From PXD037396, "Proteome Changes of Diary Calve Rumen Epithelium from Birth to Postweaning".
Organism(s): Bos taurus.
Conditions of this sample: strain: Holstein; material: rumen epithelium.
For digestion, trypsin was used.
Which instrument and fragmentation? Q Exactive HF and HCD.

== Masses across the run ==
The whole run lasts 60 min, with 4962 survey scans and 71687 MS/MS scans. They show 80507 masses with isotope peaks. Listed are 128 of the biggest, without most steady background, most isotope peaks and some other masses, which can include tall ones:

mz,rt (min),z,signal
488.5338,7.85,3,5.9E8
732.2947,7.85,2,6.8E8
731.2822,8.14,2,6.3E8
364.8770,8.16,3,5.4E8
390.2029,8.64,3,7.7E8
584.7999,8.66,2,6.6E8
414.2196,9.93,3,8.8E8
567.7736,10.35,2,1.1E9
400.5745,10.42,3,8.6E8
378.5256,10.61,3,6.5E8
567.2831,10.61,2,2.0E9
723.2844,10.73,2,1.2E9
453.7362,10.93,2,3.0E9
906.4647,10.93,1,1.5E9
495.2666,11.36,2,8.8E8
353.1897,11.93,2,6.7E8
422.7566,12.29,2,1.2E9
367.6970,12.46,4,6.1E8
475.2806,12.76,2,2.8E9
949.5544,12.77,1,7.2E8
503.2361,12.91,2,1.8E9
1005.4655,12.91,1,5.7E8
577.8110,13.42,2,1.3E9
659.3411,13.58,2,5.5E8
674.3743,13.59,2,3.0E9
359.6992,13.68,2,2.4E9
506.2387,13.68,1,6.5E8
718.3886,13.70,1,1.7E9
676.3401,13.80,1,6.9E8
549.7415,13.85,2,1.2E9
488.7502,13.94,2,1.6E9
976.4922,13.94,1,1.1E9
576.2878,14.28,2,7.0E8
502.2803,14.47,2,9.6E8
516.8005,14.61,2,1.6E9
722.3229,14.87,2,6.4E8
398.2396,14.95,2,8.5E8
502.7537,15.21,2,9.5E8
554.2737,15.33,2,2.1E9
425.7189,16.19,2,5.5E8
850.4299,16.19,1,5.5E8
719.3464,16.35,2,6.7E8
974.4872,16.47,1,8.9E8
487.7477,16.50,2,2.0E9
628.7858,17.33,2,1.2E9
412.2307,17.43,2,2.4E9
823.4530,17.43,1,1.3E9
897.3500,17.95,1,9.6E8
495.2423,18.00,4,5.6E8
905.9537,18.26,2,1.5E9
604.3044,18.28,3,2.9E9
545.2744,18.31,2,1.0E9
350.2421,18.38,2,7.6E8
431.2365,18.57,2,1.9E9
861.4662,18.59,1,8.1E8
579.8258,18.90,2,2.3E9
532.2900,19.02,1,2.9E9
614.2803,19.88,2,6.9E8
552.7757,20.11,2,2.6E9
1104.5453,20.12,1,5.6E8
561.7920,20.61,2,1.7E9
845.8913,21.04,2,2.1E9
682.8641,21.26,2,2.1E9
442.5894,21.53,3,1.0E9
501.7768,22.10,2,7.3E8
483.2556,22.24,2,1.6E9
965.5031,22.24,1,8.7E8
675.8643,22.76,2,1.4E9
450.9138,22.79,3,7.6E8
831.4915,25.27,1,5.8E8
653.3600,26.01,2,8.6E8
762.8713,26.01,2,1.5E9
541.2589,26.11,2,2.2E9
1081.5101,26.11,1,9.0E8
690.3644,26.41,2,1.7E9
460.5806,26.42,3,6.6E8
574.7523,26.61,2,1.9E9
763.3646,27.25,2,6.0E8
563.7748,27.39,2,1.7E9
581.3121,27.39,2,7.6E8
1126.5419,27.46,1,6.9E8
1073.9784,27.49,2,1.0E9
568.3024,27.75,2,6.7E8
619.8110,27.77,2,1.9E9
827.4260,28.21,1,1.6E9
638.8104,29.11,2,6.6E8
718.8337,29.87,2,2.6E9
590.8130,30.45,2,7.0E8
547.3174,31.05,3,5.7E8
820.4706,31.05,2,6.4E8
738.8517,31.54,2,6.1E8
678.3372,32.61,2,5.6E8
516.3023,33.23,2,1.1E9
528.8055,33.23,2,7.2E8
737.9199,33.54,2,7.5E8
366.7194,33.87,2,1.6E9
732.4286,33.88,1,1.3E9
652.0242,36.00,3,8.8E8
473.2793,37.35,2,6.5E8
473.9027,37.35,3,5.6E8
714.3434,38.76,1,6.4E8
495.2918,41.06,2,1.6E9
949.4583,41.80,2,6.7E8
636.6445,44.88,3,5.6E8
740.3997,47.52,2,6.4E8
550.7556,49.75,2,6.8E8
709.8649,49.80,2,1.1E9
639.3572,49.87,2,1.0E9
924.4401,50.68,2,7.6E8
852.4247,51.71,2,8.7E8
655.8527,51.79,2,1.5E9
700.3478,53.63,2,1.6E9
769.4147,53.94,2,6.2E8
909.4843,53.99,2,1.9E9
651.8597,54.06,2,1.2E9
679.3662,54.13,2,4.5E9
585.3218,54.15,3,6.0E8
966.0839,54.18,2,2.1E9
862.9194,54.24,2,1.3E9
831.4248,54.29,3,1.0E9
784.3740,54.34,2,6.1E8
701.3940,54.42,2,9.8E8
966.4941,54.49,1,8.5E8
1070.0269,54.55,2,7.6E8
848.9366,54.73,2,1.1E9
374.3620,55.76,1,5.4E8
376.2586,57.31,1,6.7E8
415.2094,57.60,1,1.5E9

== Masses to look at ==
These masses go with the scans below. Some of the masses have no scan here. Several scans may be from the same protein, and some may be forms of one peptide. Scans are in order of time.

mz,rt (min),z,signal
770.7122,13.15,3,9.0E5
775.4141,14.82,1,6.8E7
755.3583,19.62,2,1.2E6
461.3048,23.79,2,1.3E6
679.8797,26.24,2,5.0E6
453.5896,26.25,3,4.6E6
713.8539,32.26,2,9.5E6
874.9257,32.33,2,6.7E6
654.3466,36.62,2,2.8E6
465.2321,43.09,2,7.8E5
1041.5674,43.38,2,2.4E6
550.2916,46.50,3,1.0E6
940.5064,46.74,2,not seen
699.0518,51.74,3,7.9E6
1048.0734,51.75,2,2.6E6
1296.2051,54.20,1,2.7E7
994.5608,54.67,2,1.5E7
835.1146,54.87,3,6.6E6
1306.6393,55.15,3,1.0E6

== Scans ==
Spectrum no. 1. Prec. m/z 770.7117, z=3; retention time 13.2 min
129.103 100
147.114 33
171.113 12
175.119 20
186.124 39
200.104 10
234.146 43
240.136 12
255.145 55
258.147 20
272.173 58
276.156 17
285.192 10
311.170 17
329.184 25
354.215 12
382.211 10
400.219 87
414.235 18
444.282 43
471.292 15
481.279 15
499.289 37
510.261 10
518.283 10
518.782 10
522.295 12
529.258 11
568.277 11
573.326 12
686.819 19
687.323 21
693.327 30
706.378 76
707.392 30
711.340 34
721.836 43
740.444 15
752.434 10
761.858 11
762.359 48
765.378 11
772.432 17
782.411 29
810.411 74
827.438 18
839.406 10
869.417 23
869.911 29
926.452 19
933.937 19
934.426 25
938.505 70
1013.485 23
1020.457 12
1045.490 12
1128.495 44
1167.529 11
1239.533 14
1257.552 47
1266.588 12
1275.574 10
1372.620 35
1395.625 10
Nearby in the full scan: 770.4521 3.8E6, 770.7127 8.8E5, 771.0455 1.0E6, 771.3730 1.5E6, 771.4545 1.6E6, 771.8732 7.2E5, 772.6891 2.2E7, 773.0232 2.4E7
Best hit: ADREPAAVKPTENNEDEPISK [fairly high]
Protein: Eukaryotic translation initiation factor 5B (EIF5B, F1N6Y7)
Matched peaks:
129.103 100 y(1)-H2O
147.114 33 y(1)
171.113 12 n/a
175.119 20 n/a
186.124 39 n/a
200.104 10 n/a
234.146 43 y(2)
240.136 12 PAA internal
255.145 55 n/a
258.147 20 n/a
272.173 58 n/a
276.156 17 n/a
285.192 10 n/a
311.170 17 n/a
329.184 25 n/a
354.215 12 n/a
382.211 10 n/a
400.219 87 n/a
414.235 18 n/a
444.282 43 y(4)
471.292 15 n/a
481.279 15 n/a
499.289 37 n/a
510.261 10 n/a
518.283 10 b(10)^2
518.782 10 b(10)^2 13C
522.295 12 n/a
529.258 11 n/a
568.277 11 n/a
573.326 12 y(5)
686.819 19 y(12)^2
687.323 21 y(12)^2 13C
693.327 30 b(7)-H2O
706.378 76 n/a
707.392 30 n/a
711.340 34 b(7)
721.836 43 n/a
740.444 15 n/a
752.434 10 n/a
761.858 11 n/a
762.359 48 n/a
765.378 11 n/a
772.432 17 n/a
782.411 29 n/a
810.411 74 b(8)
827.438 18 n/a
839.406 10 n/a
869.417 23 b(16)^2
869.911 29 b(16)^2 13C
926.452 19 n/a
933.937 19 b(17)^2
934.426 25 n/a
938.505 70 b(9)
1013.485 23 n/a
1020.457 12 n/a
1045.490 12 y(9)
1128.495 44 n/a
1167.529 11 n/a
1239.533 14 n/a
1257.552 47 y(11)-H2O
1266.588 12 n/a
1275.574 10 y(11)
1372.620 35 y(12)
1395.625 10 n/a
Probable co-eluting peptide: VGKEDSSSTEFVEK, charge 2, m/z 771.38; its peaks: y(2) = 276.16, b(3) = 285.19, b(4) = 414.24, y(4) = 522.30, y(8) = 926.45, y(9) = 1013.49, b(10) = 1020.46, b(12) = 1266.59, b(13) = 1395.63

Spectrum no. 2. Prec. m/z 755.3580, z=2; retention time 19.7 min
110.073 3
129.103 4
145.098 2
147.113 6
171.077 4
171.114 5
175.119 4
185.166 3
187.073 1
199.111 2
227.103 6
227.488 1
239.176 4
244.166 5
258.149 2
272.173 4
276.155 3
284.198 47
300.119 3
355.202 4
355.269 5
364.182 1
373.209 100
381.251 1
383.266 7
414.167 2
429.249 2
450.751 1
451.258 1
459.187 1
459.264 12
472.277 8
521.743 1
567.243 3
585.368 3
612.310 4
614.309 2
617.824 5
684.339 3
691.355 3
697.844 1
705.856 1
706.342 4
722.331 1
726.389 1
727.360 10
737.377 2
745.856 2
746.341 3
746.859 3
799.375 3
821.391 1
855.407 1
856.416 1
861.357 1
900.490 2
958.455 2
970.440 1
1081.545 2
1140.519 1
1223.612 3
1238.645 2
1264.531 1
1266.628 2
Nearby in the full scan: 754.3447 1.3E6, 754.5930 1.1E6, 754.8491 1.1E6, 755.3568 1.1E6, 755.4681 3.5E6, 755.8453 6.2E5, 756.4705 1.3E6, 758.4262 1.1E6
Best hit: DADLHHVAC[+57.0215]NMVK [fairly high]
Protein: Chromosome 3 C1orf50 homolog (C3H1orf50, F1MZT6)
Matched peaks:
110.073 3 immonium H
129.103 4 y(1)-H2O
145.098 2 n/a
147.113 6 y(1)
171.077 4 n/a
171.114 5 n/a
175.119 4 n/a
185.166 3 n/a
187.073 1 b(2)
199.111 2 n/a
227.103 6 n/a
227.488 1 n/a
239.176 4 n/a
244.166 5 n/a
258.149 2 n/a
272.173 4 n/a
276.155 3 n/a
284.198 47 n/a
300.119 3 n/a
355.202 4 n/a
355.269 5 n/a
364.182 1 n/a
373.209 100 n/a
381.251 1 n/a
383.266 7 n/a
414.167 2 n/a
429.249 2 n/a
450.751 1 n/a
451.258 1 n/a
459.187 1 n/a
459.264 12 n/a
472.277 8 n/a
521.743 1 n/a
567.243 3 b(10)^2
585.368 3 n/a
612.310 4 n/a
614.309 2 n/a
617.824 5 n/a
684.339 3 n/a
691.355 3 n/a
697.844 1 y(12)^2
705.856 1 n/a
706.342 4 n/a
722.331 1 y(6)
726.389 1 n/a
727.360 10 n/a
737.377 2 n/a
745.856 2 n/a
746.341 3 p-H2O^2
746.859 3 n/a
799.375 3 n/a
821.391 1 y(7)
855.407 1 n/a
856.416 1 n/a
861.357 1 n/a
900.490 2 n/a
958.455 2 y(8)
970.440 1 n/a
1081.545 2 n/a
1140.519 1 n/a
1223.612 3 n/a
1238.645 2 n/a
1264.531 1 b(11)
1266.628 2 n/a

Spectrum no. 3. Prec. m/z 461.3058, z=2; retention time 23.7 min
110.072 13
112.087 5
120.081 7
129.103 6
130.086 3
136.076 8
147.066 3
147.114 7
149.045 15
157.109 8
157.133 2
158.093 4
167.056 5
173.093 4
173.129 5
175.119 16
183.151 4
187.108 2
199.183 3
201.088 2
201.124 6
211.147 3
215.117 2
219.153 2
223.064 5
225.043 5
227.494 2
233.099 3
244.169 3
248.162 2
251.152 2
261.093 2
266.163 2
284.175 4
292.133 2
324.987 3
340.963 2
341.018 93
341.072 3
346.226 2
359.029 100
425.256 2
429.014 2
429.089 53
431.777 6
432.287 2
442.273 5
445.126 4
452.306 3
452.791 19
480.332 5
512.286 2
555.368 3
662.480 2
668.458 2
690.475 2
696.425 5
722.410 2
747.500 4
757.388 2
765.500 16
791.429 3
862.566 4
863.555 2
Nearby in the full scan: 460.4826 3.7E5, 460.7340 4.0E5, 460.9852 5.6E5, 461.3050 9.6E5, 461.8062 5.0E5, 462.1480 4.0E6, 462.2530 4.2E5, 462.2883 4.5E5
Best hit: RPILPIGR [high]
Protein: Gasdermin C (GSDMC, Q2KJ26)
Matched peaks:
110.072 13 n/a
112.087 5 immonium R-NH3
120.081 7 n/a
129.103 6 n/a
130.086 3 n/a
136.076 8 n/a
147.066 3 n/a
147.114 7 n/a
149.045 15 n/a
157.109 8 y(1)-H2O
157.133 2 n/a
158.093 4 y(1)-NH3
167.056 5 n/a
173.093 4 n/a
173.129 5 n/a
175.119 16 y(1)
183.151 4 n/a
187.108 2 n/a
199.183 3 n/a
201.088 2 n/a
201.124 6 n/a
211.147 3 n/a
215.117 2 y(2)-NH3
219.153 2 n/a
223.064 5 n/a
225.043 5 n/a
227.494 2 n/a
233.099 3 n/a
244.169 3 n/a
248.162 2 n/a
251.152 2 n/a
261.093 2 n/a
266.163 2 n/a
284.175 4 n/a
292.133 2 n/a
324.987 3 n/a
340.963 2 n/a
341.018 93 n/a
341.072 3 n/a
346.226 2 n/a
359.029 100 n/a
425.256 2 y(4)-NH3
429.014 2 n/a
429.089 53 n/a
431.777 6 n/a
432.287 2 n/a
442.273 5 y(4)
445.126 4 n/a
452.306 3 p-H2O^2
452.791 19 p-NH3^2
480.332 5 b(4)
512.286 2 n/a
555.368 3 y(5)
662.480 2 a(6)
668.458 2 y(6)
690.475 2 b(6)
696.425 5 n/a
722.410 2 n/a
747.500 4 b(7)
757.388 2 n/a
765.500 16 y(7)
791.429 3 n/a
862.566 4 n/a
863.555 2 n/a

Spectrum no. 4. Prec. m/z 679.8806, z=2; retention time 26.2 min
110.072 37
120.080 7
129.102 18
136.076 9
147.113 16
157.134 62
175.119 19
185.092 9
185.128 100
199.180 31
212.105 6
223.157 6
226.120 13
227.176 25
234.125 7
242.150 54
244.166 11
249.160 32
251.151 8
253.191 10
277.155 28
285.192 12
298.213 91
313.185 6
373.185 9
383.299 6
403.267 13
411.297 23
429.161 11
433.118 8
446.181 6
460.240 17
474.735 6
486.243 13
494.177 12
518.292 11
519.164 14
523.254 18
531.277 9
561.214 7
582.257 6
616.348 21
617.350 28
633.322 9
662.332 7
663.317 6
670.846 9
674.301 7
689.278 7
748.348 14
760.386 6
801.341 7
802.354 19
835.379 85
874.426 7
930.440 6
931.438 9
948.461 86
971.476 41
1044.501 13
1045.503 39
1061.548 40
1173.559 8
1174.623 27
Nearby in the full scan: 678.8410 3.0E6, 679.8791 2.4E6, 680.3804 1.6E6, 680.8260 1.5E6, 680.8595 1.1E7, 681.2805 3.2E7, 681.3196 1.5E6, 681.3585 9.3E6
Best hit: AILLISDDDKQK [high]
Protein: Gasdermin C (GSDMC, Q2KJ26)
Matched peaks:
110.072 37 n/a
120.080 7 n/a
129.102 18 y(1)-H2O
136.076 9 n/a
147.113 16 y(1)
157.134 62 a(2)
175.119 19 n/a
185.092 9 n/a
185.128 100 b(2)
199.180 31 IL-CO internal
212.105 6 n/a
223.157 6 n/a
226.120 13 n/a
227.176 25 IL internal
234.125 7 n/a
242.150 54 n/a
244.166 11 n/a
249.160 32 n/a
251.151 8 n/a
253.191 10 n/a
277.155 28 n/a
285.192 12 n/a
298.213 91 b(3)
313.185 6 n/a
373.185 9 n/a
383.299 6 a(4)
403.267 13 y(3)
411.297 23 b(4)
429.161 11 n/a
433.118 8 SDDD internal
446.181 6 n/a
460.240 17 n/a
474.735 6 y(8)^2
486.243 13 n/a
494.177 12 n/a
518.292 11 y(4)
519.164 14 n/a
523.254 18 n/a
531.277 9 y(9)^2
561.214 7 n/a
582.257 6 n/a
616.348 21 n/a
617.350 28 n/a
633.322 9 y(5)
662.332 7 n/a
663.317 6 n/a
670.846 9 n/a
674.301 7 n/a
689.278 7 n/a
748.348 14 y(6)
760.386 6 n/a
801.341 7 n/a
802.354 19 n/a
835.379 85 y(7)
874.426 7 n/a
930.440 6 n/a
931.438 9 y(8)-NH3
948.461 86 y(8)
971.476 41 n/a
1044.501 13 n/a
1045.503 39 n/a
1061.548 40 y(9)
1173.559 8 n/a
1174.623 27 y(10)
Probable co-eluting peptide: YLIPNATQPESK, charge 2, m/z 680.86; its peaks: b(2) = 277.16, y(4) = 460.24, y(7) = 760.39, y(8) = 874.43, y(9) = 971.48

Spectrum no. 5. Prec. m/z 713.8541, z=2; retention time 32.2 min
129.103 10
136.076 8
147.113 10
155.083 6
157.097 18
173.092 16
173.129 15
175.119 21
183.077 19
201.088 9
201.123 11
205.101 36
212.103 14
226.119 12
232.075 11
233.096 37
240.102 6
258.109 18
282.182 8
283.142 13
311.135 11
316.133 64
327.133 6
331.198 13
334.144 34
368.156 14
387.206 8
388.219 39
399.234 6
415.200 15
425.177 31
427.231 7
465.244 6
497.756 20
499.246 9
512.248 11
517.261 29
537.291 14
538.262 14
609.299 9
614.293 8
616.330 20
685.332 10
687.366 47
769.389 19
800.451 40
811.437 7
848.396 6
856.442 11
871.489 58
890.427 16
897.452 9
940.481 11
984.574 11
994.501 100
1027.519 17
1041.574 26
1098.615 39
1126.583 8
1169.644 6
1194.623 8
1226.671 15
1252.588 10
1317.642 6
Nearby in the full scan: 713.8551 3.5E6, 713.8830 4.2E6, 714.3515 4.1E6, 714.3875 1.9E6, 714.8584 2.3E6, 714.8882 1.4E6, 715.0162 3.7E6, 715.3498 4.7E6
Best hit: TMTVPQGTVMAYK [high]
Protein: Gasdermin C (GSDMC, Q2KJ26)
Matched peaks:
129.103 10 y(1)-H2O
136.076 8 immonium Y
147.113 10 y(1)
155.083 6 n/a
157.097 18 n/a
173.092 16 n/a
173.129 15 n/a
175.119 21 n/a
183.077 19 n/a
201.088 9 n/a
201.123 11 n/a
205.101 36 a(2)
212.103 14 n/a
226.119 12 n/a
232.075 11 n/a
233.096 37 b(2)
240.102 6 n/a
258.109 18 n/a
282.182 8 n/a
283.142 13 PQG internal
311.135 11 n/a
316.133 64 b(3)-H2O
327.133 6 n/a
331.198 13 n/a
334.144 34 b(3)
368.156 14 n/a
387.206 8 n/a
388.219 39 n/a
399.234 6 n/a
415.200 15 b(4)-H2O
425.177 31 n/a
427.231 7 n/a
465.244 6 n/a
497.756 20 y(9)^2
499.246 9 n/a
512.248 11 n/a
517.261 29 n/a
537.291 14 n/a
538.262 14 n/a
609.299 9 n/a
614.293 8 n/a
616.330 20 n/a
685.332 10 n/a
687.366 47 n/a
769.389 19 y(7)
800.451 40 n/a
811.437 7 n/a
848.396 6 n/a
856.442 11 n/a
871.489 58 n/a
890.427 16 n/a
897.452 9 y(8)
940.481 11 n/a
984.574 11 n/a
994.501 100 y(9)
1027.519 17 n/a
1041.574 26 n/a
1098.615 39 n/a
1126.583 8 n/a
1169.644 6 n/a
1194.623 8 y(11)
1226.671 15 n/a
1252.588 10 n/a
1317.642 6 n/a
Probable co-eluting peptide: EAGAGGLAIAVEGPSK, charge 2, m/z 713.88; its peaks: b(2) = 201.09, b(3) = 258.11, y(3) = 331.20, y(4) = 388.22, y(5) = 517.26, y(6) = 616.33, y(7) = 687.37, y(8) = 800.45, b(10) = 811.44, y(9) = 871.49, y(10) = 984.57, y(12) = 1098.62, y(14) = 1226.67

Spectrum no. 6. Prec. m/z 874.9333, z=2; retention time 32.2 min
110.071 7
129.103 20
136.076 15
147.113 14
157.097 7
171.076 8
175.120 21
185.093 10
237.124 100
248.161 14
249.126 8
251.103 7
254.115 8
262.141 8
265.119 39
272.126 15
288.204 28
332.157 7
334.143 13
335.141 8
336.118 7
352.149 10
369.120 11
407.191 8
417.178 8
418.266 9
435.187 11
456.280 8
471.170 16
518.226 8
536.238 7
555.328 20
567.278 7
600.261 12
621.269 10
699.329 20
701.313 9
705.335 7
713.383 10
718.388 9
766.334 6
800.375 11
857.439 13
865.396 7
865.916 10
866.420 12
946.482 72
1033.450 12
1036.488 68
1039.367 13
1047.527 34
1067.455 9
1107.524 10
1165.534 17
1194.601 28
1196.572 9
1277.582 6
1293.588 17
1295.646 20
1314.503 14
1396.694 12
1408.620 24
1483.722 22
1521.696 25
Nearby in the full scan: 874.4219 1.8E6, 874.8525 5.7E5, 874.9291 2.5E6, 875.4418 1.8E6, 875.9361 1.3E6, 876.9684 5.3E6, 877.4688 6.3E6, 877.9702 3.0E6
Best hit: KVLDQEPSFLQEC[+57.0215]R [high]
Protein: Gasdermin C (GSDMC, Q2KJ26)
Matched peaks:
110.071 7 n/a
129.103 20 n/a
136.076 15 n/a
147.113 14 n/a
157.097 7 n/a
171.076 8 n/a
175.120 21 y(1)
185.093 10 n/a
237.124 100 n/a
248.161 14 n/a
249.126 8 n/a
251.103 7 n/a
254.115 8 n/a
262.141 8 n/a
265.119 39 n/a
272.126 15 n/a
288.204 28 n/a
332.157 7 n/a
334.143 13 n/a
335.141 8 n/a
336.118 7 n/a
352.149 10 n/a
369.120 11 n/a
407.191 8 n/a
417.178 8 n/a
418.266 9 n/a
435.187 11 n/a
456.280 8 b(4)
471.170 16 n/a
518.226 8 n/a
536.238 7 n/a
555.328 20 n/a
567.278 7 n/a
600.261 12 n/a
621.269 10 n/a
699.329 20 n/a
701.313 9 n/a
705.335 7 y(5)
713.383 10 b(6)
718.388 9 n/a
766.334 6 n/a
800.375 11 n/a
857.439 13 n/a
865.396 7 n/a
865.916 10 n/a
866.420 12 p-NH3^2
946.482 72 n/a
1033.450 12 n/a
1036.488 68 y(8)
1039.367 13 n/a
1047.527 34 n/a
1067.455 9 n/a
1107.524 10 n/a
1165.534 17 y(9)
1194.601 28 n/a
1196.572 9 n/a
1277.582 6 n/a
1293.588 17 y(10)
1295.646 20 n/a
1314.503 14 n/a
1396.694 12 b(12)-H2O
1408.620 24 y(11)
1483.722 22 n/a
1521.696 25 y(12)
Probable co-eluting peptide: TYSTTFTPMYHAVTK, charge 2, m/z 874.42; its peaks: y(1) = 147.11, y(2) = 248.16, b(2) = 265.12, b(3) = 352.15, y(4) = 418.27, y(5) = 555.33, b(6) = 701.31, y(6) = 718.39, y(8) = 946.48, y(9) = 1047.53, y(10) = 1194.60, y(11) = 1295.65, y(13) = 1483.72

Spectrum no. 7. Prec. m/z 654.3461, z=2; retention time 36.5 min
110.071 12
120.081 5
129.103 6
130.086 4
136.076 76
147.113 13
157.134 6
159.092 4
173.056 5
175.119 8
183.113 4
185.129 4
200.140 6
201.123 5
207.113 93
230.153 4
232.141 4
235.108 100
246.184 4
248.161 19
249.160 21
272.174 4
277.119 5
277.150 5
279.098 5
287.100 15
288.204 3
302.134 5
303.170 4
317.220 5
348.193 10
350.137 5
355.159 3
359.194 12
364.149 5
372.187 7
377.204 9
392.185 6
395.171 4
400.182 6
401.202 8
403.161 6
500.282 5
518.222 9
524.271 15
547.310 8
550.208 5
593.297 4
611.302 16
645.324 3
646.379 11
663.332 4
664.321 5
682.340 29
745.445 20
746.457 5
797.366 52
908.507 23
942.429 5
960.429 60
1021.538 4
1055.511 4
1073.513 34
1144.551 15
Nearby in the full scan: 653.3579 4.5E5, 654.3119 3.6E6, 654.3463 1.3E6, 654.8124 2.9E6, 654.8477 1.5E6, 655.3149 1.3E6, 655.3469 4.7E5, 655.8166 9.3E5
Best hit: GDNLYVVTEAVK [high]
Protein: Gasdermin C (GSDMC, Q2KJ26)
Matched peaks:
110.071 12 n/a
120.081 5 n/a
129.103 6 y(1)-H2O
130.086 4 y(1)-NH3
136.076 76 immonium Y
147.113 13 y(1)
157.134 6 n/a
159.092 4 n/a
173.056 5 b(2)
175.119 8 n/a
183.113 4 n/a
185.129 4 n/a
200.140 6 n/a
201.123 5 n/a
207.113 93 n/a
230.153 4 n/a
232.141 4 n/a
235.108 100 n/a
246.184 4 y(2)
248.161 19 n/a
249.160 21 n/a
272.174 4 n/a
277.119 5 n/a
277.150 5 n/a
279.098 5 n/a
287.100 15 b(3)
288.204 3 n/a
302.134 5 TEA internal
303.170 4 n/a
317.220 5 y(3)
348.193 10 n/a
350.137 5 n/a
355.159 3 n/a
359.194 12 n/a
364.149 5 n/a
372.187 7 a(4)
377.204 9 n/a
392.185 6 n/a
395.171 4 n/a
400.182 6 b(4)
401.202 8 VTEA internal
403.161 6 n/a
500.282 5 n/a
518.222 9 n/a
524.271 15 n/a
547.310 8 y(5)
550.208 5 n/a
593.297 4 n/a
611.302 16 n/a
645.324 3 n/a
646.379 11 y(6)
663.332 4 n/a
664.321 5 n/a
682.340 29 n/a
745.445 20 y(7)
746.457 5 n/a
797.366 52 n/a
908.507 23 y(8)
942.429 5 n/a
960.429 60 n/a
1021.538 4 n/a
1055.511 4 n/a
1073.513 34 n/a
1144.551 15 b(11)-NH3
Probable co-eluting peptide: YALYDASFETK, charge 2, m/z 654.31; its peaks: b(2) = 235.11, y(2) = 248.16, b(3) = 348.19, y(3) = 377.20, y(4) = 524.27, y(5) = 611.30, y(6) = 682.34, y(7) = 797.37, y(8) = 960.43, y(9) = 1073.51

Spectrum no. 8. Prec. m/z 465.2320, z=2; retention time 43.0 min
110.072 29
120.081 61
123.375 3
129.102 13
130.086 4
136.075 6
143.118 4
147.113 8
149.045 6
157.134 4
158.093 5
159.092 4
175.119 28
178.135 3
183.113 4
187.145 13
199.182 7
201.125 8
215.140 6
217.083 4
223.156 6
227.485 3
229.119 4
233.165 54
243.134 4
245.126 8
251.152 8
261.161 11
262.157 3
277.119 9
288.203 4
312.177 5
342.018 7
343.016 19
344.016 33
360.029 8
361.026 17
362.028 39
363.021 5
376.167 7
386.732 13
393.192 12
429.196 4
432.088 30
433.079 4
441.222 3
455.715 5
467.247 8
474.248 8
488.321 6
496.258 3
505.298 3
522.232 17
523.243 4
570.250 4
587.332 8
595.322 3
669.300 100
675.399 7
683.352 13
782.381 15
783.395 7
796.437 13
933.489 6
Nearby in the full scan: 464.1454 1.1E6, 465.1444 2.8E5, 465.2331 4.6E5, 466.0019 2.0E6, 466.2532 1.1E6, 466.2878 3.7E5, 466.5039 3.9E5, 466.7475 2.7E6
Best hit: FLFEMSR [fairly high]
Protein: Disheveled-associated activator of morphogenesis 1 (DAAM1, A0A3Q1MPI7)
Matched peaks:
110.072 29 n/a
120.081 61 immonium F
123.375 3 n/a
129.102 13 n/a
130.086 4 n/a
136.075 6 n/a
143.118 4 n/a
147.113 8 n/a
149.045 6 n/a
157.134 4 n/a
158.093 5 y(1)-NH3
159.092 4 n/a
175.119 28 y(1)
178.135 3 n/a
183.113 4 n/a
187.145 13 n/a
199.182 7 n/a
201.125 8 n/a
215.140 6 n/a
217.083 4 n/a
223.156 6 n/a
227.485 3 n/a
229.119 4 n/a
233.165 54 a(2)
243.134 4 n/a
245.126 8 y(2)-NH3
251.152 8 n/a
261.161 11 b(2)
262.157 3 n/a
277.119 9 FE internal
288.203 4 n/a
312.177 5 n/a
342.018 7 n/a
343.016 19 n/a
344.016 33 n/a
360.029 8 n/a
361.026 17 n/a
362.028 39 n/a
363.021 5 n/a
376.167 7 y(3)-NH3
386.732 13 n/a
393.192 12 y(3)
429.196 4 n/a
432.088 30 n/a
433.079 4 n/a
441.222 3 n/a
455.715 5 n/a
467.247 8 n/a
474.248 8 n/a
488.321 6 n/a
496.258 3 n/a
505.298 3 n/a
522.232 17 y(4)
523.243 4 n/a
570.250 4 n/a
587.332 8 n/a
595.322 3 n/a
669.300 100 y(5)
675.399 7 n/a
683.352 13 n/a
782.381 15 y(6)
783.395 7 n/a
796.437 13 n/a
933.489 6 n/a

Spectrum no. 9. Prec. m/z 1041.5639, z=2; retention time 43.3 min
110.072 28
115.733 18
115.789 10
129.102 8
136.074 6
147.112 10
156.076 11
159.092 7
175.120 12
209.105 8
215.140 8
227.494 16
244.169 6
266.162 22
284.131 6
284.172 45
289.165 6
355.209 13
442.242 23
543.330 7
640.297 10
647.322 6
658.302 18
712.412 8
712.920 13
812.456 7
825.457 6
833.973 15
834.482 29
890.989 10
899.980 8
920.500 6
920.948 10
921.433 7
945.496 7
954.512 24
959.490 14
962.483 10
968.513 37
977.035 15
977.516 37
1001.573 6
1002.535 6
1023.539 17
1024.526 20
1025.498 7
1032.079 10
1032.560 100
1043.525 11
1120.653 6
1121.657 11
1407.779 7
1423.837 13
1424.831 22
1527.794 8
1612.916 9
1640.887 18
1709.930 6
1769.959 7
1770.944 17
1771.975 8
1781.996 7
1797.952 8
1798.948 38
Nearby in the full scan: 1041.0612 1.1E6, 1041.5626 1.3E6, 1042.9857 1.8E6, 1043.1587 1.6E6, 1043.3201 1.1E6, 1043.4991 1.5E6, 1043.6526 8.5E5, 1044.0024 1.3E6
Best hit: ELGDKDFRPLQNLLSAHK isolated at M+1 [fairly high]
Protein: Gasdermin C (GSDMC, Q2KJ26)
Matched peaks:
110.072 28 immonium H
115.733 18 n/a
115.789 10 n/a
129.102 8 y(1)-H2O
136.074 6 n/a
147.112 10 y(1)
156.076 11 n/a
159.092 7 n/a
175.120 12 n/a
209.105 8 n/a
215.140 8 a(2)
227.494 16 n/a
244.169 6 n/a
266.162 22 y(2)-H2O
284.131 6 n/a
284.172 45 y(2)
289.165 6 n/a
355.209 13 y(3)
442.242 23 y(4)
543.330 7 n/a
640.297 10 b(6)-H2O
647.322 6 n/a
658.302 18 b(6)
712.412 8 y(12)^2
712.920 13 y(12)^2 13C
812.456 7 n/a
825.457 6 y(14)-NH3^2
833.973 15 y(14)^2
834.482 29 y(14)^2 13C
890.989 10 n/a
899.980 8 n/a
920.500 6 n/a
920.948 10 n/a
921.433 7 n/a
945.496 7 n/a
954.512 24 n/a
959.490 14 b(17)-NH3^2
962.483 10 n/a
968.513 37 n/a
977.035 15 n/a
977.516 37 n/a
1001.573 6 n/a
1002.535 6 n/a
1023.539 17 n/a
1024.526 20 n/a
1025.498 7 n/a
1032.079 10 n/a
1032.560 100 n/a
1043.525 11 n/a
1120.653 6 y(10)
1121.657 11 y(10) 13C
1407.779 7 n/a
1423.837 13 n/a
1424.831 22 n/a
1527.794 8 n/a
1612.916 9 n/a
1640.887 18 n/a
1709.930 6 n/a
1769.959 7 a(16)
1770.944 17 n/a
1771.975 8 n/a
1781.996 7 n/a
1797.952 8 b(16)
1798.948 38 b(16) 13C

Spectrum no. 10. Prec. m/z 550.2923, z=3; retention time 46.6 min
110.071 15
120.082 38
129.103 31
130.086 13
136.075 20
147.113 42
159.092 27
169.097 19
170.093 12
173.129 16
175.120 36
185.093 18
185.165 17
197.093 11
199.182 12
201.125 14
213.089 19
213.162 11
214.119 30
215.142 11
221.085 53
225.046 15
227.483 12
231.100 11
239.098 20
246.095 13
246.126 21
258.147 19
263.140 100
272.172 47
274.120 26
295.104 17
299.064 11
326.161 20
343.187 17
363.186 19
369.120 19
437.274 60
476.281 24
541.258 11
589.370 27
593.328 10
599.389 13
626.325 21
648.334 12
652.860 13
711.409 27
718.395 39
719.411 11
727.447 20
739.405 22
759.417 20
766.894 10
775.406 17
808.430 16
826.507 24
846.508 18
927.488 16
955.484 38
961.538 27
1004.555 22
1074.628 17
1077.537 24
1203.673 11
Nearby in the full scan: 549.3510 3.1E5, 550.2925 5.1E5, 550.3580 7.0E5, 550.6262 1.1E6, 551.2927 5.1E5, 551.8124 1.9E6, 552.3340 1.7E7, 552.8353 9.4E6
Best hit: VNMTELDKEISTLR [high]
Protein: Disheveled-associated activator of morphogenesis 1 (DAAM1, A0A3Q1MPI7)
Matched peaks:
110.071 15 n/a
120.082 38 n/a
129.103 31 n/a
130.086 13 n/a
136.075 20 n/a
147.113 42 n/a
159.092 27 n/a
169.097 19 n/a
170.093 12 n/a
173.129 16 n/a
175.120 36 y(1)
185.093 18 n/a
185.165 17 n/a
197.093 11 b(2)-NH3
199.182 12 n/a
201.125 14 n/a
213.089 19 n/a
213.162 11 n/a
214.119 30 b(2)
215.142 11 n/a
221.085 53 n/a
225.046 15 n/a
227.483 12 n/a
231.100 11 n/a
239.098 20 n/a
246.095 13 n/a
246.126 21 n/a
258.147 19 n/a
263.140 100 n/a
272.172 47 n/a
274.120 26 n/a
295.104 17 n/a
299.064 11 n/a
326.161 20 n/a
343.187 17 n/a
363.186 19 n/a
369.120 19 n/a
437.274 60 n/a
476.281 24 y(4)
541.258 11 n/a
589.370 27 y(5)
593.328 10 y(10)-H2O^2
599.389 13 n/a
626.325 21 n/a
648.334 12 n/a
652.860 13 y(11)^2
711.409 27 n/a
718.395 39 n/a
719.411 11 n/a
727.447 20 n/a
739.405 22 n/a
759.417 20 n/a
766.894 10 y(13)-NH3^2
775.406 17 y(13)^2
808.430 16 n/a
826.507 24 n/a
846.508 18 y(7)
927.488 16 n/a
955.484 38 n/a
961.538 27 y(8)
1004.555 22 n/a
1074.628 17 y(9)
1077.537 24 n/a
1203.673 11 y(10)

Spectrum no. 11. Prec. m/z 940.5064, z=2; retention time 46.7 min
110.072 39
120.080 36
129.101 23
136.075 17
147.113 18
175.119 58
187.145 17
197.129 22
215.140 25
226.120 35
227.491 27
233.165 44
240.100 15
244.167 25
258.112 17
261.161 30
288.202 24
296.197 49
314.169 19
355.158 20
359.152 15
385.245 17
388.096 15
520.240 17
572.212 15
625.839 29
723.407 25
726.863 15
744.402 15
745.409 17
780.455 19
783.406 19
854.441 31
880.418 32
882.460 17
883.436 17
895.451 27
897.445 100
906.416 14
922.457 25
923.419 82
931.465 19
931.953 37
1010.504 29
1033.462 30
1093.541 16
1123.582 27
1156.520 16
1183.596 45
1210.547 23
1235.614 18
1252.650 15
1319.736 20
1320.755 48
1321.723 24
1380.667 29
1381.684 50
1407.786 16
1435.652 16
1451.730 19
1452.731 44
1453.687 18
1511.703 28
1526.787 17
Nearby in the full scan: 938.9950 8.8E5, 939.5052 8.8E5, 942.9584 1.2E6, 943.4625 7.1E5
Best hit: LTVIAEQ[+0.9840]IEHLQEQAR isolated at M+1 [fairly high]
Protein: Chromosome 3 C1orf50 homolog (C3H1orf50, F1MZT6)
Matched peaks:
110.072 39 immonium H
120.080 36 n/a
129.101 23 n/a
136.075 17 n/a
147.113 18 n/a
175.119 58 y(1)
187.145 17 a(2)
197.129 22 b(2)-H2O
215.140 25 b(2)
226.120 35 n/a
227.491 27 n/a
233.165 44 n/a
240.100 15 n/a
244.167 25 n/a
258.112 17 n/a
261.161 30 n/a
288.202 24 n/a
296.197 49 b(3)-H2O
314.169 19 n/a
355.158 20 n/a
359.152 15 n/a
385.245 17 TVIA internal
388.096 15 n/a
520.240 17 n/a
572.212 15 n/a
625.839 29 n/a
723.407 25 n/a
726.863 15 y(12)^2
744.402 15 y(6)
745.409 17 y(6) 13C
780.455 19 n/a
783.406 19 y(13)^2
854.441 31 n/a
880.418 32 n/a
882.460 17 n/a
883.436 17 n/a
895.451 27 n/a
897.445 100 n/a
906.416 14 n/a
922.457 25 n/a
923.419 82 n/a
931.465 19 n/a
931.953 37 n/a
1010.504 29 y(8)
1033.462 30 n/a
1093.541 16 n/a
1123.582 27 y(9)
1156.520 16 n/a
1183.596 45 n/a
1210.547 23 n/a
1235.614 18 y(10)-NH3
1252.650 15 y(10)
1319.736 20 n/a
1320.755 48 n/a
1321.723 24 n/a
1380.667 29 n/a
1381.684 50 y(11)
1407.786 16 n/a
1435.652 16 n/a
1451.730 19 n/a
1452.731 44 y(12)
1453.687 18 n/a
1511.703 28 n/a
1526.787 17 n/a

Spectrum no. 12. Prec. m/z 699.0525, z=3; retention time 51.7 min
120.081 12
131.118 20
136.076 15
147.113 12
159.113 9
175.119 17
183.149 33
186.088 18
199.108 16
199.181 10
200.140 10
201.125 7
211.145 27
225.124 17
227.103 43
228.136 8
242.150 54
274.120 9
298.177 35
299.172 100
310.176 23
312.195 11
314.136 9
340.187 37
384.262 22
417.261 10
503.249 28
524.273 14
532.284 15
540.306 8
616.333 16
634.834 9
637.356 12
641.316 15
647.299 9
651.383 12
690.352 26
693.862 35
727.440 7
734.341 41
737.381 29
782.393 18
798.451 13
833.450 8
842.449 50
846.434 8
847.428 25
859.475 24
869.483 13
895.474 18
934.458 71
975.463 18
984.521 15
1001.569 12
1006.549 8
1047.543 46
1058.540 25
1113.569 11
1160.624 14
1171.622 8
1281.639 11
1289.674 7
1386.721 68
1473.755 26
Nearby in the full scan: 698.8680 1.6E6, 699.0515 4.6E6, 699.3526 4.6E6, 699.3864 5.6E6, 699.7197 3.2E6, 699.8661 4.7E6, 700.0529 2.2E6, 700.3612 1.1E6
Best hit: LQGLPLSPEILSISDDNKR [high]
Protein: Gasdermin C (GSDMC, Q2KJ26)
Matched peaks:
120.081 12 n/a
131.118 20 n/a
136.076 15 n/a
147.113 12 n/a
159.113 9 n/a
175.119 17 y(1)
183.149 33 LP-CO internal
186.088 18 QG internal
199.108 16 PE-CO internal
199.181 10 n/a
200.140 10 n/a
201.125 7 LS internal
211.145 27 LP internal
225.124 17 b(2)-NH3
227.103 43 PE internal
228.136 8 n/a
242.150 54 b(2)
274.120 9 n/a
298.177 35 PLS internal
299.172 100 b(3)
310.176 23 n/a
312.195 11 n/a
314.136 9 SPE internal
340.187 37 PEI internal
384.262 22 n/a
417.261 10 y(3)
503.249 28 n/a
524.273 14 y(9)^2
532.284 15 y(4)
540.306 8 PEILS internal
616.333 16 n/a
634.834 9 n/a
637.356 12 PLSPEI internal
641.316 15 n/a
647.299 9 n/a
651.383 12 n/a
690.352 26 n/a
693.862 35 y(12)^2
727.440 7 n/a
734.341 41 y(6)
737.381 29 y(13)^2
782.393 18 n/a
798.451 13 n/a
833.450 8 y(15)-H2O^2
842.449 50 y(15)^2
846.434 8 n/a
847.428 25 y(7)
859.475 24 n/a
869.483 13 n/a
895.474 18 n/a
934.458 71 y(8)
975.463 18 n/a
984.521 15 n/a
1001.569 12 n/a
1006.549 8 n/a
1047.543 46 y(9)
1058.540 25 n/a
1113.569 11 n/a
1160.624 14 y(10)
1171.622 8 n/a
1281.639 11 n/a
1289.674 7 y(11)
1386.721 68 y(12)
1473.755 26 y(13)

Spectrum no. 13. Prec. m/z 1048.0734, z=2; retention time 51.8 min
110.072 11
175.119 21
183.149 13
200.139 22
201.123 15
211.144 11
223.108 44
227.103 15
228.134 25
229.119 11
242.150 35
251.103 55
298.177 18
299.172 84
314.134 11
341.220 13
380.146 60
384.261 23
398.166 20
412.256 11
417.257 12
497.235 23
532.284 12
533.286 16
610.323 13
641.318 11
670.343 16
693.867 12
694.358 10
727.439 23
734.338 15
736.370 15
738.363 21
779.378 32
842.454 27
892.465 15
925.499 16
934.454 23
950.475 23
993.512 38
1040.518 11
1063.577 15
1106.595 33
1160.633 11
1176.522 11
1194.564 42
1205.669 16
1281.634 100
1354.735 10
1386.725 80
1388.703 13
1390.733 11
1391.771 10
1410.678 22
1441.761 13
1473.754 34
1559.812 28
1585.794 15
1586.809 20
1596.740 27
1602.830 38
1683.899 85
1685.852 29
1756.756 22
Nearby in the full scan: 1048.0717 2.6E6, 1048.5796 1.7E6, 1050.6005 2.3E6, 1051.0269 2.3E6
Same neutral mass as scan 12, in a different charge state and at about the same time. The peaks in common include scan 12's y(4), y(6), y(8), y(10), y(12), y(12)^2, y(13) and y(15)^2.
Best hit: LQGLPLSPEILSISDDNKR [high]
Protein: Gasdermin C (GSDMC, Q2KJ26)
Matched peaks:
110.072 11 n/a
175.119 21 y(1)
183.149 13 n/a
200.139 22 n/a
201.123 15 n/a
211.144 11 n/a
223.108 44 n/a
227.103 15 n/a
228.134 25 n/a
229.119 11 n/a
242.150 35 b(2)
251.103 55 n/a
298.177 18 PLS internal
299.172 84 b(3)
314.134 11 SPE internal
341.220 13 n/a
380.146 60 n/a
384.261 23 a(4)
398.166 20 n/a
412.256 11 b(4)
417.257 12 y(3)
497.235 23 n/a
532.284 12 y(4)
533.286 16 n/a
610.323 13 n/a
641.318 11 n/a
670.343 16 n/a
693.867 12 y(12)^2
694.358 10 n/a
727.439 23 n/a
734.338 15 y(6)
736.370 15 n/a
738.363 21 n/a
779.378 32 n/a
842.454 27 y(15)^2
892.465 15 n/a
925.499 16 n/a
934.454 23 y(8)
950.475 23 n/a
993.512 38 n/a
1040.518 11 n/a
1063.577 15 n/a
1106.595 33 n/a
1160.633 11 y(10)
1176.522 11 n/a
1194.564 42 n/a
1205.669 16 n/a
1281.634 100 n/a
1354.735 10 n/a
1386.725 80 y(12)
1388.703 13 n/a
1390.733 11 n/a
1391.771 10 n/a
1410.678 22 n/a
1441.761 13 n/a
1473.754 34 y(13)
1559.812 28 n/a
1585.794 15 n/a
1586.809 20 n/a
1596.740 27 n/a
1602.830 38 n/a
1683.899 85 y(15)
1685.852 29 n/a
1756.756 22 n/a

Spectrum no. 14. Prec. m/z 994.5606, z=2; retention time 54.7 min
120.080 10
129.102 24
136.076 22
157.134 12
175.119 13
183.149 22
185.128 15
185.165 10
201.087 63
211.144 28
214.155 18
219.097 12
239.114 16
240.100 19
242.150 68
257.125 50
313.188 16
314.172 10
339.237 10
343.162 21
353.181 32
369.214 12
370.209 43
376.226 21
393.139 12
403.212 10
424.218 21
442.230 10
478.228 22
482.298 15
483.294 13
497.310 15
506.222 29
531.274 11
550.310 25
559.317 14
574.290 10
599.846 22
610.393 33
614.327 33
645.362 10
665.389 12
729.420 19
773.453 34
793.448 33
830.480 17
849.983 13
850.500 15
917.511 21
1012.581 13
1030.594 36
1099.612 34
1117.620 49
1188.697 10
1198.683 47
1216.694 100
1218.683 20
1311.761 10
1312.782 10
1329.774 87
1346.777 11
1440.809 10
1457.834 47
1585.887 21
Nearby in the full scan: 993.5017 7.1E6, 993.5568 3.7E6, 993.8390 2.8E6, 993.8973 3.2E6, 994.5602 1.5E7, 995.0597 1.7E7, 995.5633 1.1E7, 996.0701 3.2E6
Best hit: KPLSALYGSLSVLQQLAEA [high]
Protein: Gasdermin C (GSDMC, Q2KJ26)
Matched peaks:
120.080 10 n/a
129.102 24 n/a
136.076 22 immonium Y
157.134 12 AL-CO internal
175.119 13 n/a
183.149 22 PL-CO internal
185.128 15 AL internal
185.165 10 n/a
201.087 63 y(2)-H2O
211.144 28 PL internal
214.155 18 LQ-CO internal
219.097 12 y(2)
239.114 16 n/a
240.100 19 n/a
242.150 68 LQ internal
257.125 50 QQ internal
313.188 16 QLA internal
314.172 10 LAE internal
339.237 10 b(3)
343.162 21 n/a
353.181 32 n/a
369.214 12 PLSA internal
370.209 43 LQQ internal
376.226 21 n/a
393.139 12 n/a
403.212 10 y(4)
424.218 21 n/a
442.230 10 QLAE internal
478.228 22 n/a
482.298 15 PLSAL internal
483.294 13 LQQL internal
497.310 15 b(5)
506.222 29 n/a
531.274 11 y(5)
550.310 25 b(11)-H2O^2
559.317 14 b(11)^2
574.290 10 n/a
599.846 22 b(12)-H2O^2
610.393 33 b(6)
614.327 33 n/a
645.362 10 PLSALY internal
665.389 12 b(13)^2
729.420 19 b(14)^2
773.453 34 b(7)
793.448 33 b(15)^2
830.480 17 b(8)
849.983 13 b(16)^2
850.500 15 n/a
917.511 21 b(9)
1012.581 13 b(10)-H2O
1030.594 36 b(10)
1099.612 34 b(11)-H2O
1117.620 49 b(11)
1188.697 10 a(12)
1198.683 47 b(12)-H2O
1216.694 100 b(12)
1218.683 20 n/a
1311.761 10 b(13)-H2O
1312.782 10 n/a
1329.774 87 b(13)
1346.777 11 n/a
1440.809 10 b(14)-NH3
1457.834 47 b(14)
1585.887 21 b(15)

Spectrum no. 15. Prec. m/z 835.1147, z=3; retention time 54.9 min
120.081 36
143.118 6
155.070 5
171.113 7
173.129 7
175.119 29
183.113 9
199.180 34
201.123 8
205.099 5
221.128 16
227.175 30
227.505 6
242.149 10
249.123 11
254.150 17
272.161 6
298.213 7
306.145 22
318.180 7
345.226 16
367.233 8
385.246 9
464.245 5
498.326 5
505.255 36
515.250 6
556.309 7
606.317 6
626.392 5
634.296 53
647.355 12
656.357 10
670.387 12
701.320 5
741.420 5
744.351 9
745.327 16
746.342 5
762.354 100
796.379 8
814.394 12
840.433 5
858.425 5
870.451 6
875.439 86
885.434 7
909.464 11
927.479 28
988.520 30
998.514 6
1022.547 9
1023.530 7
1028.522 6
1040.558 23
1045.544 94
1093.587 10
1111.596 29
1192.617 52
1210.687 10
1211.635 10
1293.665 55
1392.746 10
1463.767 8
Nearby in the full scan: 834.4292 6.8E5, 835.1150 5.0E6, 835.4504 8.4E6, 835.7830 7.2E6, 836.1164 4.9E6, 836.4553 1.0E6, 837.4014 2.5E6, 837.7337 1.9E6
Best hit: LLASLQDEGLAVTFGLLQEC[+57.0215]GLR [high]
Protein: Gasdermin C (GSDMC, Q2KJ26)
Matched peaks:
120.081 36 immonium F
143.118 6 GL-CO internal
155.070 5 n/a
171.113 7 GL internal
173.129 7 SL-CO internal
175.119 29 y(1)
183.113 9 SL-H2O internal
199.180 34 a(2)
201.123 8 SL internal
205.099 5 FG internal
221.128 16 TF-CO internal
227.175 30 b(2)
227.505 6 n/a
242.149 10 LQ internal
249.123 11 TF internal
254.150 17 LAS-H2O internal
272.161 6 LAS internal
298.213 7 b(3)
306.145 22 TFG internal
318.180 7 FGL internal
345.226 16 y(3)
367.233 8 b(4)-H2O
385.246 9 b(4)
464.245 5 n/a
498.326 5 b(5)
505.255 36 y(4)
515.250 6 n/a
556.309 7 n/a
606.317 6 n/a
626.392 5 b(6)
634.296 53 y(5)
647.355 12 n/a
656.357 10 n/a
670.387 12 n/a
701.320 5 n/a
741.420 5 b(7)
744.351 9 y(6)-H2O
745.327 16 y(6)-NH3
746.342 5 n/a
762.354 100 y(6)
796.379 8 n/a
814.394 12 n/a
840.433 5 n/a
858.425 5 y(7)-NH3
870.451 6 b(8)
875.439 86 y(7)
885.434 7 n/a
909.464 11 b(9)-H2O
927.479 28 b(9)
988.520 30 y(8)
998.514 6 n/a
1022.547 9 b(10)-H2O
1023.530 7 b(10)-NH3
1028.522 6 y(9)-NH3
1040.558 23 b(10)
1045.544 94 y(9)
1093.587 10 b(11)-H2O
1111.596 29 b(11)
1192.617 52 y(10)
1210.687 10 b(12)
1211.635 10 n/a
1293.665 55 y(11)
1392.746 10 y(12)
1463.767 8 y(13)

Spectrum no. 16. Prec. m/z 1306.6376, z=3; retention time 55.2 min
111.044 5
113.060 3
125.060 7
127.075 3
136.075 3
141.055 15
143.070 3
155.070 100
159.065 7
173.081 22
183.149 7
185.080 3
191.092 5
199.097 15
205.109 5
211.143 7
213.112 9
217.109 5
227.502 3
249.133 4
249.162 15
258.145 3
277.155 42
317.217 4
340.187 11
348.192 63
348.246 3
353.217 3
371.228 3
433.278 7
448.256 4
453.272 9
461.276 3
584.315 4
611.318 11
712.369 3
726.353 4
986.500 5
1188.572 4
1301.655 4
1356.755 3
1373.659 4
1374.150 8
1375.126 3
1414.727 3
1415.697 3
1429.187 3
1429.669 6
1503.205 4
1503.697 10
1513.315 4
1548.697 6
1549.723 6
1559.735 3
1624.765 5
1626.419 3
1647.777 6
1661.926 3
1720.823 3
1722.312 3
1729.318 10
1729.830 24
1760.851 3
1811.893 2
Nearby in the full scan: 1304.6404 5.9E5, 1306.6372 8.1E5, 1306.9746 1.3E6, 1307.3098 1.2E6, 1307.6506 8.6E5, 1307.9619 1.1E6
Best hit: IYAIPIEIMQGTGEELFDHIVSC[+57.0215]ISDFLDYMGIK [fairly high]
Protein: hexokinase (HK1, A0A3Q1M0F0)
Matched peaks:
111.044 5 n/a
113.060 3 n/a
125.060 7 n/a
127.075 3 n/a
136.075 3 immonium Y
141.055 15 n/a
143.070 3 n/a
155.070 100 n/a
159.065 7 n/a
173.081 22 n/a
183.149 7 n/a
185.080 3 n/a
191.092 5 n/a
199.097 15 n/a
205.109 5 n/a
211.143 7 n/a
213.112 9 n/a
217.109 5 n/a
227.502 3 n/a
249.133 4 n/a
249.162 15 a(2)
258.145 3 n/a
277.155 42 b(2)
317.217 4 y(3)
340.187 11 PIE internal
348.192 63 b(3)
348.246 3 n/a
353.217 3 n/a
371.228 3 n/a
433.278 7 a(4)
448.256 4 y(4)
453.272 9 IPIE internal
461.276 3 b(4)
584.315 4 PIEIM internal
611.318 11 y(5)
712.369 3 PIEIMQ internal
726.353 4 y(6)
986.500 5 y(8)
1188.572 4 y(10)
1301.655 4 y(11)
1356.755 3 n/a
1373.659 4 y(24)^2
1374.150 8 y(24)^2 13C
1375.126 3 n/a
1414.727 3 n/a
1415.697 3 n/a
1429.187 3 n/a
1429.669 6 n/a
1503.205 4 y(26)^2
1503.697 10 y(26)^2 13C
1513.315 4 n/a
1548.697 6 y(13)
1549.723 6 n/a
1559.735 3 y(27)^2
1624.765 5 n/a
1626.419 3 n/a
1647.777 6 y(14)
1661.926 3 n/a
1720.823 3 y(30)-NH3^2
1722.312 3 n/a
1729.318 10 y(30)^2
1729.830 24 y(30)^2 13C
1760.851 3 y(15)
1811.893 2 n/a

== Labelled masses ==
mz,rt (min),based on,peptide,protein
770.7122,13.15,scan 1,ADREPAAVKPTENNEDEPISK,EIF5B
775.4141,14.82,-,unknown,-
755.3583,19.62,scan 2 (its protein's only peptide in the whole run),DADLHHVAC[+57.0215]NMVK,C3H1orf50 (rests on one peptide)
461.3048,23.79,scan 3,RPILPIGR,GSDMC
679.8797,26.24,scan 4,AILLISDDDKQK,GSDMC
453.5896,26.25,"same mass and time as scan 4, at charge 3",AILLISDDDKQK,GSDMC
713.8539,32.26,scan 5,TMTVPQGTVMAYK,GSDMC
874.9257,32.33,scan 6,KVLDQEPSFLQEC[+57.0215]R,GSDMC
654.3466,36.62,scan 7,GDNLYVVTEAVK,GSDMC
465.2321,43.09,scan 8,FLFEMSR,DAAM1
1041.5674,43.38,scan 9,ELGDKDFRPLQNLLSAHK isolated at M+1,GSDMC
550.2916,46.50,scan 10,VNMTELDKEISTLR,DAAM1
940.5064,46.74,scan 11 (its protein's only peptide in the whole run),LTVIAEQ[+0.9840]IEHLQEQAR isolated at M+1,C3H1orf50 (rests on one peptide)
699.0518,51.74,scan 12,LQGLPLSPEILSISDDNKR,GSDMC
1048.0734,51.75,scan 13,LQGLPLSPEILSISDDNKR,GSDMC
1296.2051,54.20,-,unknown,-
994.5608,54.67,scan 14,KPLSALYGSLSVLQQLAEA,GSDMC
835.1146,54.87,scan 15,LLASLQDEGLAVTFGLLQEC[+57.0215]GLR,GSDMC
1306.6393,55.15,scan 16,IYAIPIEIMQGTGEELFDHIVSC[+57.0215]ISDFLDYMGIK,HK1

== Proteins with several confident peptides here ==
- Scans 2 and 11: 2 peptides of Chromosome 3 C1orf50 homolog (C3H1orf50, F1MZT6). These scans cover residues 87-102 and 111-123 of its 213 residues.
- Scans 3, 4, 5, 6, 7, 9, 12, 13, 14 and 15: 9 peptides of Gasdermin C (GSDMC, Q2KJ26). These scans cover residues 15-32, 135-148, 151-162, 204-216, 228-239, 246-264, 283-290, 431-453 and 469-487 of its 487 residues.
- Scans 8 and 10: 2 peptides of Disheveled-associated activator of morphogenesis 1 (DAAM1, A0A3Q1MPI7). These scans cover residues 786-792 and 913-926 of its 1104 residues.